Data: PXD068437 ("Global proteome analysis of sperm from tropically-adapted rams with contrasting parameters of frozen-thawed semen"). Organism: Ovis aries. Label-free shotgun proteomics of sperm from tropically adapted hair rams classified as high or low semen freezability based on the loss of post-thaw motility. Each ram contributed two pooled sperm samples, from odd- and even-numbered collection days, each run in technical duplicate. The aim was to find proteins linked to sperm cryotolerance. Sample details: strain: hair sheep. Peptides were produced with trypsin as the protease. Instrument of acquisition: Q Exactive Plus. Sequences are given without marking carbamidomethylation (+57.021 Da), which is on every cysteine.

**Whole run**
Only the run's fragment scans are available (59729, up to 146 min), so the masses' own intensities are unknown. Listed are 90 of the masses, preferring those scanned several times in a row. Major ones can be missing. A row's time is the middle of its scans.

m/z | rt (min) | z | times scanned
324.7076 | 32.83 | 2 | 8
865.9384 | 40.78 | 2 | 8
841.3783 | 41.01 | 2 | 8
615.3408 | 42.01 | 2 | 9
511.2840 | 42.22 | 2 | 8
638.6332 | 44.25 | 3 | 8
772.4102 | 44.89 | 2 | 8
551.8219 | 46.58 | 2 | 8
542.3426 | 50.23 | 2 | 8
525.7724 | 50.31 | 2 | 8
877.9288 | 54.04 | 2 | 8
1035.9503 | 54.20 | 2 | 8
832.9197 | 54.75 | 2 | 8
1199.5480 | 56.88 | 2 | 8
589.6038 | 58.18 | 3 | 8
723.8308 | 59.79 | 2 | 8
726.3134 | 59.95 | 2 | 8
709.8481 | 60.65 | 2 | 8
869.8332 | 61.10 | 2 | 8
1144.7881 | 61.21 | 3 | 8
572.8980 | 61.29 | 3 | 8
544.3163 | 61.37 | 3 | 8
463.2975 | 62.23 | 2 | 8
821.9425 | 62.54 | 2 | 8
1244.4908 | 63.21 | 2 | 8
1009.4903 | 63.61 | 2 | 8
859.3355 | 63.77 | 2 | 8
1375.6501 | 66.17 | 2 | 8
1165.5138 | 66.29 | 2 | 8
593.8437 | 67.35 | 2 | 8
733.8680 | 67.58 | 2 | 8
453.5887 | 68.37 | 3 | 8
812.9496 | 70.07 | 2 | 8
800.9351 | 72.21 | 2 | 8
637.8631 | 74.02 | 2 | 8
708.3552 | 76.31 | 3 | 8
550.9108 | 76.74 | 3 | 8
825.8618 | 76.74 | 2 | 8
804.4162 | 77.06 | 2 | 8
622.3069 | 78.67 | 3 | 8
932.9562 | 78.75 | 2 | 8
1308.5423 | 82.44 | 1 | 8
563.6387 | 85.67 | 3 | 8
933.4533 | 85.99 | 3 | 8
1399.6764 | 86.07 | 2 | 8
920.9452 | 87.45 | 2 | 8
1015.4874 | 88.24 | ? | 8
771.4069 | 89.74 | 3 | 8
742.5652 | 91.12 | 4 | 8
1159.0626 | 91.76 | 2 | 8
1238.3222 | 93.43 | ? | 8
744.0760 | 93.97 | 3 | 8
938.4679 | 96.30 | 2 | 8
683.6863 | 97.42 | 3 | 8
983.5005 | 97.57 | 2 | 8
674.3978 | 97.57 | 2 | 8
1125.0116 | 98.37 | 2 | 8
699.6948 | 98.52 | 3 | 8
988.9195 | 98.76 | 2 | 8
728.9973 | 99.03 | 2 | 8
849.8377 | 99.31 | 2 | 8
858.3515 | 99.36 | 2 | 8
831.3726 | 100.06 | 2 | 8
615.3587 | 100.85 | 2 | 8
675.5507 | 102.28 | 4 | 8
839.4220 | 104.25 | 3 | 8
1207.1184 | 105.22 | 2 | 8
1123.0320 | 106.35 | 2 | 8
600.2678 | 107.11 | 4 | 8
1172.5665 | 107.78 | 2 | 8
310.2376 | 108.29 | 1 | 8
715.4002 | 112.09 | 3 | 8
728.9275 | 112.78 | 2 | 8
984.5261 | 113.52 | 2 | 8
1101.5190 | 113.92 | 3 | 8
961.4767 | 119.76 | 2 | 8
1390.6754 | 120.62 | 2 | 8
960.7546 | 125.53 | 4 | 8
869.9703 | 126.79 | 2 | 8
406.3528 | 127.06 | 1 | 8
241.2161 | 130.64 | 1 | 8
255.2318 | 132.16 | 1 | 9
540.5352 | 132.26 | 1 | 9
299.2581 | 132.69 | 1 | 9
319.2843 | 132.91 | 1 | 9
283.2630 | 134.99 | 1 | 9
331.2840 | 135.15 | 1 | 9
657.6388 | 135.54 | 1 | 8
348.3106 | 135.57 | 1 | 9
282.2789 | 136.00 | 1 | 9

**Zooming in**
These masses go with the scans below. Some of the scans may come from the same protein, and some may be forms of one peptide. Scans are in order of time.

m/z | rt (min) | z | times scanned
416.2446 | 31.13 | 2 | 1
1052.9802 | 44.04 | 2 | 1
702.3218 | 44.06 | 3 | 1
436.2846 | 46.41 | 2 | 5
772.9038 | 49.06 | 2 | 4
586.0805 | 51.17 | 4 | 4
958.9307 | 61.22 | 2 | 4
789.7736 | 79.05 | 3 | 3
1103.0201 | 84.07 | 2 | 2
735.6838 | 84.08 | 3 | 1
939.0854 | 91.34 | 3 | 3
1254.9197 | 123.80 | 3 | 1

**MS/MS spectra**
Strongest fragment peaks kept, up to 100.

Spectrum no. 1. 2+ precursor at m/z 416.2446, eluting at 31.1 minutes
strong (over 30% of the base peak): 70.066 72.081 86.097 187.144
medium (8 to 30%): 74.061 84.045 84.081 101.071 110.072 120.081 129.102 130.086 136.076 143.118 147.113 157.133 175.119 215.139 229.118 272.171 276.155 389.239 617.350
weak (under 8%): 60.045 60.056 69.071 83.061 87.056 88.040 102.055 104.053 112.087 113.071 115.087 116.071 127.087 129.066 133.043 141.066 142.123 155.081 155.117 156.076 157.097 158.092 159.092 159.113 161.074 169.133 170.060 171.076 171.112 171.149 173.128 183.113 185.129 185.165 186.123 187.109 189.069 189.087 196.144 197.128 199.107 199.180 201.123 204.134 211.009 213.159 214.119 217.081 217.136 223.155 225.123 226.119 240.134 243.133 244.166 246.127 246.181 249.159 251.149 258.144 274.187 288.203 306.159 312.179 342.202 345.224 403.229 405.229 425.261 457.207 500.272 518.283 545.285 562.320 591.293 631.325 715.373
Possible sequences:
1) TIVELEK (confidence 0.85)
2) none of these (confidence 0.15)
From: Uncharacterized protein (LOC101103072, A0AC11CBV4)
Marked peaks:
72.081: immonium V
74.061: a1
84.045: immonium E-H2O
84.081: immonium K-NH3
86.097: immonium L/I
102.055: immonium E
129.102: y1-H2O
130.086: y1-NH3
147.113: y1
185.165: IV-CO internal
187.144: a2
197.128: b2-H2O
201.123: VE-CO internal
213.159: IV internal
215.139: b2
225.123: EL-H2O internal
229.118: VE internal
243.133: EL internal
258.144: y2-H2O
276.155: y2
342.202: IVE internal
389.239: y3
500.272: y4-H2O
518.283: y4
617.350: y5

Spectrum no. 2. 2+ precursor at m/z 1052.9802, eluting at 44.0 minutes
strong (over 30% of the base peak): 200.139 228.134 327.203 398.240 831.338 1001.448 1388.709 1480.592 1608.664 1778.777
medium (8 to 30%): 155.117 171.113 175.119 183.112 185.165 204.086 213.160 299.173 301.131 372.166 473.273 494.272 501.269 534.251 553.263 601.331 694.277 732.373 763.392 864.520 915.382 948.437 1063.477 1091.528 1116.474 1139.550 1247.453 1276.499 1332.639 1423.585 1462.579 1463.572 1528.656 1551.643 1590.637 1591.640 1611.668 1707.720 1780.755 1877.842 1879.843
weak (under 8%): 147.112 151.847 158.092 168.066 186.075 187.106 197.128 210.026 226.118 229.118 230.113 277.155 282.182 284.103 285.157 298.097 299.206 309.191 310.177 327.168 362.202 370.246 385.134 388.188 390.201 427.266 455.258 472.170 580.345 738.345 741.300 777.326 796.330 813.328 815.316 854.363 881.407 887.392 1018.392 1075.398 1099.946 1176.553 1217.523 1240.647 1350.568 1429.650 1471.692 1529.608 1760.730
Possible sequences:
1) NIVAVGAGFCDGLHCGDNTK (confidence 0.99)
From: Uncharacterized protein (LOC101103072, A0AC11CBV4)
Marked peaks:
147.112: y1
171.113: VA internal
185.165: IV-CO internal
200.139: a2
213.160: IV internal
228.134: b2
285.157: VGAG internal
298.097: HC internal
299.173: AVGA internal
299.206: a3
309.191: b3-H2O
310.177: b3-NH3
327.203: b3
362.202: y3
370.246: a4
398.240: b4
534.251: y5
694.277: y6
813.328: y7-H2O
831.338: y7
854.363: y16++
1001.448: y9
1116.474: y10
1276.499: y11
1423.585: y12
1462.579: y13-H2O
1463.572: y13-NH3
1480.592: y13
1551.643: y14
1590.637: y15-H2O
1591.640: y15-NH3
1608.664: y15
1707.720: y16
1760.730: y17-H2O
1778.777: y17
1877.842: y18

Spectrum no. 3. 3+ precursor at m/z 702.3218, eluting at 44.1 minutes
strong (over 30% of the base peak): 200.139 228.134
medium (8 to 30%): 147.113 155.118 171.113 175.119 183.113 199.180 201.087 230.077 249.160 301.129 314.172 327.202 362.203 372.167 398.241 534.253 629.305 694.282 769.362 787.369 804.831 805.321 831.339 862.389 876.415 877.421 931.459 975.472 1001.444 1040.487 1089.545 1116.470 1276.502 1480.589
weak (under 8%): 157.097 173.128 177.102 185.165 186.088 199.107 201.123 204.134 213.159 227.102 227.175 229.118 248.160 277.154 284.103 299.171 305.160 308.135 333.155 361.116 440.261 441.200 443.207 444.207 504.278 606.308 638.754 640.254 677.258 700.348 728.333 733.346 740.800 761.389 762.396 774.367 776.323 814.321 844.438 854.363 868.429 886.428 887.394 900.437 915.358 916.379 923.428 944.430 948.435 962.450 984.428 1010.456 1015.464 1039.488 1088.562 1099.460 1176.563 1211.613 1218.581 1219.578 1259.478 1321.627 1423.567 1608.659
Same neutral mass as scan 2, in a different charge state and at about the same time. Shared peaks include that scan's y7, y9, y10, y11, y12, y13, y15 and y16++.
Possible sequences:
1) NIVAVGAGFCDGLHCGDNTK (confidence 0.99)
From: Uncharacterized protein (LOC101103072, A0AC11CBV4)
Marked peaks:
147.113: y1
157.097: VG internal
171.113: VA internal
185.165: IV-CO internal
186.088: GAG internal
200.139: a2
213.159: IV internal
228.134: b2
230.077: DN internal
248.160: y2
299.171: AVGA internal
327.202: b3
333.155: GAGF internal
362.203: y3
398.241: b4
534.253: y5
638.754: y11++
677.258: y6-NH3
694.282: y6
740.800: y13++
776.323: y14++
804.831: y15++
814.321: y7-NH3
831.339: y7
854.363: y16++
944.430: y8
984.428: y9-NH3
1001.444: y9
1099.460: y10-NH3
1116.470: y10
1259.478: y11-NH3
1276.502: y11
1423.567: y12
1480.589: y13
1608.659: y15

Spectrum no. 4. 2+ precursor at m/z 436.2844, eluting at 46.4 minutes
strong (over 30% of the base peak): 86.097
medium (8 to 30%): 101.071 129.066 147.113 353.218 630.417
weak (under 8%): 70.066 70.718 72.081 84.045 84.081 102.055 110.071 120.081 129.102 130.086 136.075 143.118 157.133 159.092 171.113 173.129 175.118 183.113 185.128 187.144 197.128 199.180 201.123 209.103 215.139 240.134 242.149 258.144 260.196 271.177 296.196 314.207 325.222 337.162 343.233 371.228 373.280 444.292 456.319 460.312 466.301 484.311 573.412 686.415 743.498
Possible sequences:
1) GALGISLIK (confidence 0.99)
From: Uncharacterized protein (LOC101103072, A0AC11CBV4)
Marked peaks:
84.081: immonium K-NH3
86.097: immonium L/I
101.071: a2
129.066: b2
129.102: y1-H2O
130.086: y1-NH3
143.118: LG-CO internal
147.113: y1
157.133: AL-CO internal
171.113: LG internal
173.129: IS-CO internal
183.113: IS-H2O internal
185.128: AL internal
201.123: IS internal
240.134: GIS-H2O internal
242.149: b3
258.144: GIS internal
260.196: y2
296.196: ISL-H2O internal
314.207: ISL internal
371.228: LGIS internal
373.280: y3
460.312: y4
630.417: y6
743.498: y7

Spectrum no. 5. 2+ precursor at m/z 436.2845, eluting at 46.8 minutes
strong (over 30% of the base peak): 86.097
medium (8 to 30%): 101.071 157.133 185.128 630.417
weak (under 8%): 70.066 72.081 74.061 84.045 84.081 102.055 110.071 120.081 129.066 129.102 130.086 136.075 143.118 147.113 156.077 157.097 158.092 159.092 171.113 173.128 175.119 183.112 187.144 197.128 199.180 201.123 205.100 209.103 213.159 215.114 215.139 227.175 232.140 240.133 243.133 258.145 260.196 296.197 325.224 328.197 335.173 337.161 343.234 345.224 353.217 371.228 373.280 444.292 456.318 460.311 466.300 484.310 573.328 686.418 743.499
The same precursor as scan 4 and at about the same time. Shared peaks include that scan's b2, y1, y2, y3, y4, y6 and y7.
Possible sequences:
1) GALGISLIK (confidence 0.99)
From: Uncharacterized protein (LOC101103072, A0AC11CBV4)
Marked peaks:
84.081: immonium K-NH3
86.097: immonium L/I
101.071: a2
129.066: b2
129.102: y1-H2O
130.086: y1-NH3
143.118: LG-CO internal
147.113: y1
157.133: AL-CO internal
171.113: LG internal
173.128: IS-CO internal
183.112: IS-H2O internal
185.128: AL internal
199.180: LI-CO internal
201.123: IS internal
227.175: LI internal
240.133: GIS-H2O internal
258.145: GIS internal
260.196: y2
371.228: LGIS internal
373.280: y3
460.311: y4
630.417: y6
743.499: y7

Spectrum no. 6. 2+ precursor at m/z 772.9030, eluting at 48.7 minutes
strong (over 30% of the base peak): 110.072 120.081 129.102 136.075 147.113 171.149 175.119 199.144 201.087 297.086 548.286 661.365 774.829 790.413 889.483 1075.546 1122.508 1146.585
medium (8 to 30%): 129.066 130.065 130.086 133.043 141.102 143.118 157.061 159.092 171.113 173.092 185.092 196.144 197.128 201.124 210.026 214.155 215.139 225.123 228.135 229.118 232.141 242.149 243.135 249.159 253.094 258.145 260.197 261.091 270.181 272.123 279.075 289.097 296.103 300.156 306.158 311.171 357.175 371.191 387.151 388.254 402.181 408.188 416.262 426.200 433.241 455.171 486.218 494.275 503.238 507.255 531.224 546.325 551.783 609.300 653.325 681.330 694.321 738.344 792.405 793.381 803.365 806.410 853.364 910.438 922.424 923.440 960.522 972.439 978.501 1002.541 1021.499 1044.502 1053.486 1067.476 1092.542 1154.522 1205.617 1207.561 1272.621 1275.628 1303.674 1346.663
Possible sequences:
1) VVAEADAVELCGALK (confidence 0.99)
From: Uncharacterized protein (LOC101103072, A0AC11CBV4)
Marked peaks:
129.102: y1-H2O
130.086: y1-NH3
133.043: immonium C(cam)
147.113: y1
171.149: a2
199.144: b2
242.149: GAL internal
260.197: y2
270.181: b3
272.123: AEA internal
289.097: CGA internal
300.156: VAE internal
357.175: ADAV internal
371.191: VAEA internal
387.151: AEAD internal
388.254: y4
402.181: LCGA internal
548.286: y5
661.365: y6
790.413: y7
889.483: y8
960.522: y9
1075.546: y10
1146.585: y11
1275.628: y12
1346.663: y13

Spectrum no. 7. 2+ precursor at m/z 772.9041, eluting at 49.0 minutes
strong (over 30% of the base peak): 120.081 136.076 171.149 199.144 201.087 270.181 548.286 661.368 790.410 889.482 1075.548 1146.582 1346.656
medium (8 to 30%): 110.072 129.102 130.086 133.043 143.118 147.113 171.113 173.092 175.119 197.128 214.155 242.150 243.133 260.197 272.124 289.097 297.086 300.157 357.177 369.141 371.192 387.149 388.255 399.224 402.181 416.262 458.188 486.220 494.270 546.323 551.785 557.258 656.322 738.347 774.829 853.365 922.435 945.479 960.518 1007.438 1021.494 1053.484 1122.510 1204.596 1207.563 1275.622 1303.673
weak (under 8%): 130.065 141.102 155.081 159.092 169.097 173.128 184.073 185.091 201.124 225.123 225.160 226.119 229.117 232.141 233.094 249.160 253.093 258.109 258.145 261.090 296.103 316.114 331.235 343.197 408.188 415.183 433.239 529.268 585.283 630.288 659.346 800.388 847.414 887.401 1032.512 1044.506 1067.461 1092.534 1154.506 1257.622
Same precursor as scan 6 and at about the same time. Shared peaks include that scan's y6, y7, y8, y9, y10, y11, y12 and y13.
Possible sequences:
1) VVAEADAVELCGALK (confidence 0.99)
From: Uncharacterized protein (LOC101103072, A0AC11CBV4)
Marked peaks:
129.102: y1-H2O
130.086: y1-NH3
133.043: immonium C(cam)
143.118: VA-CO internal
147.113: y1
171.113: VA internal
171.149: a2
173.092: AE-CO internal
199.144: b2
201.087: AE internal
201.124: VE-CO internal
225.123: EL-H2O internal
229.117: VE internal
242.150: GAL internal
243.133: EL internal
258.109: ADA internal
260.197: y2
270.181: b3
272.124: AEA internal
289.097: CGA internal
300.157: VAE internal
316.114: EAD internal
331.235: y3
357.177: ADAV internal
371.192: VAEA internal
387.149: AEAD internal
388.255: y4
399.224: b4
402.181: LCGA internal
415.183: DAVE internal
529.268: y10-H2O++
548.286: y5
585.283: b6
656.322: b7
661.368: y6
790.410: y7
889.482: y8
960.518: y9
1075.548: y10
1146.582: y11
1257.622: y12-H2O
1275.622: y12
1346.656: y13

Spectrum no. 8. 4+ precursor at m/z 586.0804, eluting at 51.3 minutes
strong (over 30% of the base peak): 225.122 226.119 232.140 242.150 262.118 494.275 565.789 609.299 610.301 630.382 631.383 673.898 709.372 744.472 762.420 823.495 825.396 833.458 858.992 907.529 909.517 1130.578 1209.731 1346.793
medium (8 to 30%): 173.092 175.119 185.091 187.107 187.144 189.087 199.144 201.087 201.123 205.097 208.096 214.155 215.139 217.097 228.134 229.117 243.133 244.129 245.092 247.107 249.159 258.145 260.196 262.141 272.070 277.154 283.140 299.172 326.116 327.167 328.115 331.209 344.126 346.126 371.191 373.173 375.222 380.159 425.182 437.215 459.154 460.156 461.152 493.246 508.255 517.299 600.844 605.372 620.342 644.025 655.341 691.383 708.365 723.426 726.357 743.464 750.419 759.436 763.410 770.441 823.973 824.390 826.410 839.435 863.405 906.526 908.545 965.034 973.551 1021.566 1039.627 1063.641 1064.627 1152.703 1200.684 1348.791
Possible sequences:
1) LQGPQTAAEVHGILRPQGLLDK (confidence 0.99)
From: a variant or close relative of Uncharacterized protein (LOC101103072, A0AC11CBV4)
Marked peaks:
214.155: a2
225.122: b2-NH3
242.150: b2
244.129: y2-H2O
262.141: y2
283.140: QGP internal
299.172: b3
327.167: PQT internal
371.191: AAEV internal
373.173: TAAE internal
375.222: y3
437.215: AEVH internal
605.372: y11++
673.898: y12++
723.426: y13++
770.441: y7
858.992: y16++
909.517: y17++
965.034: y18-NH3++
973.551: y18++
1039.627: y9
1152.703: y10
1209.731: y11
1346.793: y12

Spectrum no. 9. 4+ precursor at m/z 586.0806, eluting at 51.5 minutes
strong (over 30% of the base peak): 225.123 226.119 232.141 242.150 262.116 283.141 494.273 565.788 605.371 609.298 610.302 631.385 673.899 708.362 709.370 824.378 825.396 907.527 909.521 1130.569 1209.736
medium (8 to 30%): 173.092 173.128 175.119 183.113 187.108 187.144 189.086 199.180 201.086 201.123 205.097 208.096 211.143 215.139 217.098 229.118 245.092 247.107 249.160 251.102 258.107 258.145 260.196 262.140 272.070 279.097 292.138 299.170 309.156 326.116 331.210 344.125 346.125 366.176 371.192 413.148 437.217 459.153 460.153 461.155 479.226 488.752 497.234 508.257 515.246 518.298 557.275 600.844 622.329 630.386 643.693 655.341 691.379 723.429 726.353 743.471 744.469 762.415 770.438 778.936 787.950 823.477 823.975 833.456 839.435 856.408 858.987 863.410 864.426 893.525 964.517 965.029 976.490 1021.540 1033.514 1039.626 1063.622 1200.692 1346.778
The same precursor as scan 8 and at about the same time. The peaks in common include scan 8's y9, y11, y11++, y12, y12++, y13++, y16++ and y17++.
Possible sequences:
1) LQGPQTAAEVHGILRPQGLLDK (confidence 0.99)
From: a variant or close relative of Uncharacterized protein (LOC101103072, A0AC11CBV4)
Marked peaks:
225.123: b2-NH3
242.150: b2
262.140: y2
299.170: b3
605.371: y11++
673.899: y12++
723.429: y13++
770.438: y7
778.936: y14-H2O++
787.950: y14++
823.477: y15++
823.975: y15++ 13C
858.987: y16++
909.521: y17++
965.029: y18-NH3++
1039.626: y9
1209.736: y11
1346.778: y12

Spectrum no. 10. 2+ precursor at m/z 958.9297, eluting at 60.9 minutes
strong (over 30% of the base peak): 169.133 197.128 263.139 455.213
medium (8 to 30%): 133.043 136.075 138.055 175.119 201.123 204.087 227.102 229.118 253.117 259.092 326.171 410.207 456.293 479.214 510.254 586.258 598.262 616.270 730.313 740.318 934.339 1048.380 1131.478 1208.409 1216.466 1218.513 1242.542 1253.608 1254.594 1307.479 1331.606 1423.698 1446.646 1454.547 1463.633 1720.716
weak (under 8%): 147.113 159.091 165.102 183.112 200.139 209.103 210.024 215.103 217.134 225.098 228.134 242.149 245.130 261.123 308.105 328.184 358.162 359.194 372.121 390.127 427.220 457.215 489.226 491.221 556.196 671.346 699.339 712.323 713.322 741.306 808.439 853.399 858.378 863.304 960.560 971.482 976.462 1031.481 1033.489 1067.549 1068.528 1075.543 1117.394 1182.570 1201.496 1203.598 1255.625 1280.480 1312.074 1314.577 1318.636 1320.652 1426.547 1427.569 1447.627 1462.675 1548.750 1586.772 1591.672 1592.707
Possible sequences:
1) PVEEMLSCLQNHPEYA (confidence 0.99)
From: Uncharacterized protein (LOC101103072, A0AC11CBV4)
Marked peaks:
133.043: immonium C(cam)
136.075: immonium Y
169.133: a2
197.128: b2
253.117: y2
326.171: b3
358.162: VEE internal
427.220: a4
455.213: b4
479.214: y4
586.258: b5
598.262: y5-H2O
616.270: y5
671.346: a6
699.339: b6
730.313: y6
858.378: y7
1131.478: y9
1201.496: y10-NH3
1218.513: y10
1314.577: y11-NH3
1331.606: y11
1591.672: y13
1720.716: y14

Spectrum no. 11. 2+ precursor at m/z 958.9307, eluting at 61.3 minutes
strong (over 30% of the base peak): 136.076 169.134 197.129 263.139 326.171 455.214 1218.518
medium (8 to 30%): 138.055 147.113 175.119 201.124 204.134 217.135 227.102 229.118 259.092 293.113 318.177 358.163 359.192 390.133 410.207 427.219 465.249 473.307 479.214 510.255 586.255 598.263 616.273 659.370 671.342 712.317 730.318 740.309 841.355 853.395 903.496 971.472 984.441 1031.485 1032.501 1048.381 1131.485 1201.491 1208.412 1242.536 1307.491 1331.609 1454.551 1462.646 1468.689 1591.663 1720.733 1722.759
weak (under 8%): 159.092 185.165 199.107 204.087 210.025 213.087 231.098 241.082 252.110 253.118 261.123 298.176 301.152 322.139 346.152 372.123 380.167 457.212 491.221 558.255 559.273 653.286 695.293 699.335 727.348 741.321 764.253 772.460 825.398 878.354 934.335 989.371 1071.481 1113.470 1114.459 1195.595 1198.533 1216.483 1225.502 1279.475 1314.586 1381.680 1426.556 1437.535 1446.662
The same precursor as scan 10 and at about the same time. The peaks in common include that scan's y2, y4, y5, y6, y9, y10, y11 and y14.
Possible sequences:
1) PVEEMLSCLQNHPEYA (confidence 0.98)
From: Uncharacterized protein (LOC101103072, A0AC11CBV4)
Marked peaks:
136.076: immonium Y
169.134: a2
197.129: b2
199.107: PE-CO internal
201.124: LS internal
227.102: PE internal
229.118: VE internal
231.098: EE-CO internal
241.082: EE-H2O internal
252.110: NH internal
253.118: y2
259.092: EE internal
293.113: EY internal
298.176: a3
326.171: b3
358.163: VEE internal
372.123: EEM-H2O internal
380.167: QNH internal
390.133: EEM internal
427.219: a4
455.214: b4
479.214: y4
586.255: b5
598.263: y5-H2O
616.273: y5
671.342: a6
699.335: b6
730.318: y6
841.355: y7-NH3
1113.470: y9-H2O
1114.459: y9-NH3
1131.485: y9
1201.491: y10-NH3
1218.518: y10
1314.586: y11-NH3
1331.609: y11
1462.646: y12
1720.733: y14

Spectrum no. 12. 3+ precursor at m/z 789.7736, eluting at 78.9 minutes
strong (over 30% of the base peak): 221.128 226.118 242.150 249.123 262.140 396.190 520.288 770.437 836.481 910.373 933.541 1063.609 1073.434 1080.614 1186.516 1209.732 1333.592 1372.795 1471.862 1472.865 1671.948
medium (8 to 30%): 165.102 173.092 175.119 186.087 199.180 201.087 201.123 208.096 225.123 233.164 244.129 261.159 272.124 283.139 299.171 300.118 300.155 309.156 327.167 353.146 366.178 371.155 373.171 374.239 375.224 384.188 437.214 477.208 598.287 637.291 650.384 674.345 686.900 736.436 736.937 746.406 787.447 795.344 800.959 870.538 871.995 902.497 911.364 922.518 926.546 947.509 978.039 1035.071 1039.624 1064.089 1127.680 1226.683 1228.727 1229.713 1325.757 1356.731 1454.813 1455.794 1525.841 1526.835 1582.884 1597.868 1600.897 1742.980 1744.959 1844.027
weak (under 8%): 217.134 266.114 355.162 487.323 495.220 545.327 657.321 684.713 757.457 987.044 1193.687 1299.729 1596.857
Possible sequences:
1) LQGPQTAAEVYGILRPQGLLDK (confidence 0.99)
From: Uncharacterized protein (LOC101103072, A0AC11CBV4)
Marked peaks:
225.123: b2-NH3
242.150: b2
244.129: y2-H2O
262.140: y2
272.124: AAE internal
283.139: QGP internal
299.171: b3
300.155: AEV internal
309.156: PQT-H2O internal
327.167: PQT internal
373.171: TAAE internal
375.224: y3
384.188: GPQT internal
545.327: y5
598.287: PQTAAE internal
686.900: y12++
736.436: y13++
736.937: y13++ 13C
770.437: y7
800.959: y14++
836.481: y15++
871.995: y16++
922.518: y17++
926.546: y8
978.039: y18-NH3++
1035.071: y19++
1039.624: y9
1209.732: y11
1372.795: y12
1471.862: y13
1472.865: y13 13C
1582.884: y14-H2O
1597.868: b15
1600.897: y14
1671.948: y15
1742.980: y16
1844.027: y17

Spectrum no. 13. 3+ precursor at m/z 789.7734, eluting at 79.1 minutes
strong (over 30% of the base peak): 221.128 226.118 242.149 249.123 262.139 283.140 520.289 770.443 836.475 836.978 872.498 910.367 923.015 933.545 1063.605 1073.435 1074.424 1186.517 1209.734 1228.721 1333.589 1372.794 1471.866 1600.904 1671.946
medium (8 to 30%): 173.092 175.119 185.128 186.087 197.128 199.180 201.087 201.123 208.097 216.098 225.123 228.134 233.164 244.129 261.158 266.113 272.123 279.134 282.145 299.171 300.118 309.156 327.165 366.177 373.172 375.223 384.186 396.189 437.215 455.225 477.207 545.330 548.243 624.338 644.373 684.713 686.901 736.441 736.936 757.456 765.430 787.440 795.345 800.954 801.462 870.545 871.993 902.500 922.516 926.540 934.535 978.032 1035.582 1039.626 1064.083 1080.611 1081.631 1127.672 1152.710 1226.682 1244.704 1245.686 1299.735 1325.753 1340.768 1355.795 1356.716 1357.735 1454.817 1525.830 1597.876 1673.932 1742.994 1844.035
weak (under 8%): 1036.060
The same precursor as scan 12 and at about the same time. Recurring here: scan 12's y14, y14++, y15, y15++, y16, y16++, y17 and y17++.
Possible sequences:
1) LQGPQTAAEVYGILRPQGLLDK (confidence 0.99)
From: Uncharacterized protein (LOC101103072, A0AC11CBV4)
Marked peaks:
225.123: b2-NH3
242.149: b2
244.129: y2-H2O
262.139: y2
272.123: AAE internal
282.145: b3-NH3
283.140: QGP internal
299.171: b3
309.156: PQT-H2O internal
327.165: PQT internal
373.172: TAAE internal
375.223: y3
384.186: GPQT internal
545.330: y5
624.338: PQGLLD internal
686.901: y12++
736.441: y13++
770.443: y7
800.954: y14++
801.462: y14++ 13C
836.475: y15++
836.978: y15++ 13C
871.993: y16++
872.498: y16++ 13C
922.516: y17++
923.015: y17++ 13C
926.540: y8
978.032: y18-NH3++
1039.626: y9
1152.710: y10
1209.734: y11
1372.794: y12
1471.866: y13
1597.876: b15
1600.904: y14
1671.946: y15
1742.994: y16
1844.035: y17

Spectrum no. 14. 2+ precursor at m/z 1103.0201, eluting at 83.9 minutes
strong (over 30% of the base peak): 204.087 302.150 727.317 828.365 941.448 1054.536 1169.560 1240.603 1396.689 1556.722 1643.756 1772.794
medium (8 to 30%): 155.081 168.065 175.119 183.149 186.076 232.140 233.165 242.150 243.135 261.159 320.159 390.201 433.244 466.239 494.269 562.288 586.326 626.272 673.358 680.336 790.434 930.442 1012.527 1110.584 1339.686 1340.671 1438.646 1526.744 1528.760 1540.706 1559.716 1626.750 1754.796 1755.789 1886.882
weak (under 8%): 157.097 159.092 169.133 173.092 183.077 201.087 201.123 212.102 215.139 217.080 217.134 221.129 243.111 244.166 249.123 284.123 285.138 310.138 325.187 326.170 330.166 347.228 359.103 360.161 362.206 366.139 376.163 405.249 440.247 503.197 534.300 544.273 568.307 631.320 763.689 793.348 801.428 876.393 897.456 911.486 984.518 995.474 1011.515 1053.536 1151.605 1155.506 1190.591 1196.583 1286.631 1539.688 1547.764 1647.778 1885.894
Possible sequences:
1) ATFLESCGVADLITTCYAGR (confidence 0.99)
From: Uncharacterized protein (LOC101103072, A0AC11CBV4)
Marked peaks:
155.081: b2-H2O
157.097: GV internal
173.092: b2
175.119: y1
215.139: IT internal
217.080: ES internal
221.129: TF-CO internal
232.140: y2
233.165: FL-CO internal
243.135: LE internal
249.123: TF internal
261.159: FL internal
302.150: b3-H2O
320.159: b3
330.166: LES internal
362.206: TFL internal
390.201: FLE internal
405.249: a4
433.244: b4
466.239: y4
544.273: b5-H2O
562.288: b5
626.272: y5
727.317: y6
828.365: y7
941.448: y8
1054.536: y9
1169.560: y10
1240.603: y11
1396.689: y13
1539.688: y14-NH3
1556.722: y14
1643.756: y15
1754.796: y16-H2O
1755.789: y16-NH3
1772.794: y16
1885.894: y17

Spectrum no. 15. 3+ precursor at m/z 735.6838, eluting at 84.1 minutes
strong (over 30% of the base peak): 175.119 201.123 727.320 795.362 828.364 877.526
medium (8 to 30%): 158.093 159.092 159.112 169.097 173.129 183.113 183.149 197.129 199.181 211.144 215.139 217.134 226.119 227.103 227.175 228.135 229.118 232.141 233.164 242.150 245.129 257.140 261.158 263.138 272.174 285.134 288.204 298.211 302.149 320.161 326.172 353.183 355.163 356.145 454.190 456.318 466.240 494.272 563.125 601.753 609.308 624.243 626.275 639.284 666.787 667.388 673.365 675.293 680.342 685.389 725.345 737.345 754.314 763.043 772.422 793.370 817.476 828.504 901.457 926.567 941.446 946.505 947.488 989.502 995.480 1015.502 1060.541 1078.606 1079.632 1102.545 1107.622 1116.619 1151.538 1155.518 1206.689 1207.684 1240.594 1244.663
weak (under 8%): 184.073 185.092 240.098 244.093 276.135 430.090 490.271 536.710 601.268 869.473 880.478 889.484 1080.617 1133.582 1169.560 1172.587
Same neutral mass as scan 14, in a different charge state and at about the same time. The peaks in common include scan 14's y2, y4, y5, y6, y7, y8, y10 and y11.
Possible sequences:
1) ATFLESCGVADLITTCYAGR (confidence 0.99)
From: Uncharacterized protein (LOC101103072, A0AC11CBV4)
Marked peaks:
158.093: y1-NH3
175.119: y1
228.135: GVA internal
232.141: y2
302.149: b3-H2O
320.161: b3
355.163: y6-H2O++
466.240: y4
626.275: y5
727.320: y6
828.364: y7
941.446: y8
1151.538: y10-H2O
1169.560: y10
1240.594: y11

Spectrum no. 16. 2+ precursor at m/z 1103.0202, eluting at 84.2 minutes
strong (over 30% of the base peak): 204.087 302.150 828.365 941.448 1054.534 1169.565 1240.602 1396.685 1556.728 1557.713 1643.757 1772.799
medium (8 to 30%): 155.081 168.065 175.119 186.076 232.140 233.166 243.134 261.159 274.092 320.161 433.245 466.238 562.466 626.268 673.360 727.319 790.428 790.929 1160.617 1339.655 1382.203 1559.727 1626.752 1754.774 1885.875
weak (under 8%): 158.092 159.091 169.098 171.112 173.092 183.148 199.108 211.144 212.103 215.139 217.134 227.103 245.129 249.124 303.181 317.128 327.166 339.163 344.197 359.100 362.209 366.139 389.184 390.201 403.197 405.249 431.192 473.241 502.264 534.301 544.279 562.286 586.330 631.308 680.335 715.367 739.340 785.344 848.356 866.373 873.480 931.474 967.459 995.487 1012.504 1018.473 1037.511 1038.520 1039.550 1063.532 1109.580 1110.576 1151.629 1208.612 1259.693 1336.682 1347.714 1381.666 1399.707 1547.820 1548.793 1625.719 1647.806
The same precursor as scan 14 and at about the same time. Recurring here: that scan's y9, y10, y11, y13, y14, y15, y16 and y17.
Possible sequences:
1) ATFLESCGVADLITTCYAGR (confidence 0.99)
From: Uncharacterized protein (LOC101103072, A0AC11CBV4)
Marked peaks:
155.081: b2-H2O
158.092: y1-NH3
171.112: VA internal
173.092: b2
175.119: y1
215.139: IT internal
232.140: y2
233.166: FL-CO internal
243.134: LE internal
249.124: TF internal
261.159: FL internal
302.150: b3-H2O
303.181: y3
317.128: CGV internal
320.161: b3
344.197: TFL-H2O internal
362.209: TFL internal
390.201: FLE internal
405.249: a4
433.245: b4
466.238: y4
544.279: b5-H2O
562.286: b5
626.268: y5
631.308: b6-H2O
727.319: y6
828.365: y7
848.356: b8-H2O
866.373: b8
941.448: y8
1018.473: b10-H2O
1037.511: y9-NH3
1054.534: y9
1169.565: y10
1240.602: y11
1339.655: y12
1396.685: y13
1556.728: y14
1625.719: y15-H2O
1643.757: y15
1754.774: y16-H2O
1772.799: y16
1885.875: y17

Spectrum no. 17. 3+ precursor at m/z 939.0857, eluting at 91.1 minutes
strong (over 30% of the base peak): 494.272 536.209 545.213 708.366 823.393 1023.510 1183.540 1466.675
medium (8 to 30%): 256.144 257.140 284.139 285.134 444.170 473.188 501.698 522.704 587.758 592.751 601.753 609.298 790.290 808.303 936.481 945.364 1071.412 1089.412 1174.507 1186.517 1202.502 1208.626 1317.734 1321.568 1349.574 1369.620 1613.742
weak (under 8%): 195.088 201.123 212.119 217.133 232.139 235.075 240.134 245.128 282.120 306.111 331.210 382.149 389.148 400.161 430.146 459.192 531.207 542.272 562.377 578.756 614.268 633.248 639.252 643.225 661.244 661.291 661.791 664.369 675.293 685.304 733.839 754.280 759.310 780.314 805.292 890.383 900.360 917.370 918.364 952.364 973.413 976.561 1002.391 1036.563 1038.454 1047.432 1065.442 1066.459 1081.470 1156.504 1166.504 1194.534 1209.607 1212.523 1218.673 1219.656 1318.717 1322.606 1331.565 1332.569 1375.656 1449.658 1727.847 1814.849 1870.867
Possible sequences: not identified

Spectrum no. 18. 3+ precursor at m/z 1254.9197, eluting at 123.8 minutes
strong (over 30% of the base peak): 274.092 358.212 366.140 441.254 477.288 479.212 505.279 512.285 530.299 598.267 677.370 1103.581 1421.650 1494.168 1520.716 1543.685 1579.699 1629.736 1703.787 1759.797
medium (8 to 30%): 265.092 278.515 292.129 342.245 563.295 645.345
Possible sequences:
1) FPLFTAVYQICYEGRPVEEMLSCLQN(+0.98)HPEYA (confidence 0.40)
2) FPLFTAVYQICYEGRPVEEMLSCLQ(+0.98)NHPEYA (confidence 0.10)
3) FPLFTAVYQ(+0.98)ICYEGRPVEEMLSCLQNHPEYA (confidence 0.05)
4) none of these (confidence 0.45)
Same sequence; the site is what is uncertain.
From: Uncharacterized protein (LOC101103072, A0AC11CBV4), if the peptide is right
Marked peaks (top candidate):
292.129: YQ internal
358.212: b3
477.288: a4
479.212: y4
505.279: b4
530.299: PLFTA internal
598.267: y5-H2O
677.370: b6
1494.168: y24++
1543.685: y25++
1629.736: y27++
1759.797: y29++

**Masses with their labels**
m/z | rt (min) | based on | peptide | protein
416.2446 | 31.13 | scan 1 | TIVELEK | Uncharacterized protein (A0AC11CBV4)
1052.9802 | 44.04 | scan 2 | NIVAVGAGFCDGLHCGDNTK | Uncharacterized protein (A0AC11CBV4)
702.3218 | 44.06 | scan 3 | NIVAVGAGFCDGLHCGDNTK | Uncharacterized protein (A0AC11CBV4)
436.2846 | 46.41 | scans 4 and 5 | GALGISLIK | Uncharacterized protein (A0AC11CBV4)
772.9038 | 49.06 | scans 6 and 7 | VVAEADAVELCGALK | Uncharacterized protein (A0AC11CBV4)
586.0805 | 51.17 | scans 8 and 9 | LQGPQTAAEVHGILRPQGLLDK | a variant or close relative of Uncharacterized protein (A0AC11CBV4)
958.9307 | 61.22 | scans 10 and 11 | PVEEMLSCLQNHPEYA | Uncharacterized protein (A0AC11CBV4)
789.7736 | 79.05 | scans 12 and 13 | LQGPQTAAEVYGILRPQGLLDK | Uncharacterized protein (A0AC11CBV4)
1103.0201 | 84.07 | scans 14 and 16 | ATFLESCGVADLITTCYAGR | Uncharacterized protein (A0AC11CBV4)
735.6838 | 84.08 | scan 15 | ATFLESCGVADLITTCYAGR | Uncharacterized protein (A0AC11CBV4)
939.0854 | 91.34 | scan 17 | unassigned | -
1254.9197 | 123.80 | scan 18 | FPLFTAVYQICYEGRPVEEMLSCLQN(+0.98)HPEYA (only a guess) | Uncharacterized protein (A0AC11CBV4), if the peptide is right

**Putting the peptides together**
- Scans 1, 2, 3, 4, 5, 6, 7, 8, 9, 10, 11, 12, 13, 14, 15 and 16: 8 peptides of Uncharacterized protein (LOC101103072, A0AC11CBV4) or of its close relatives. Scan 18 may belong here too.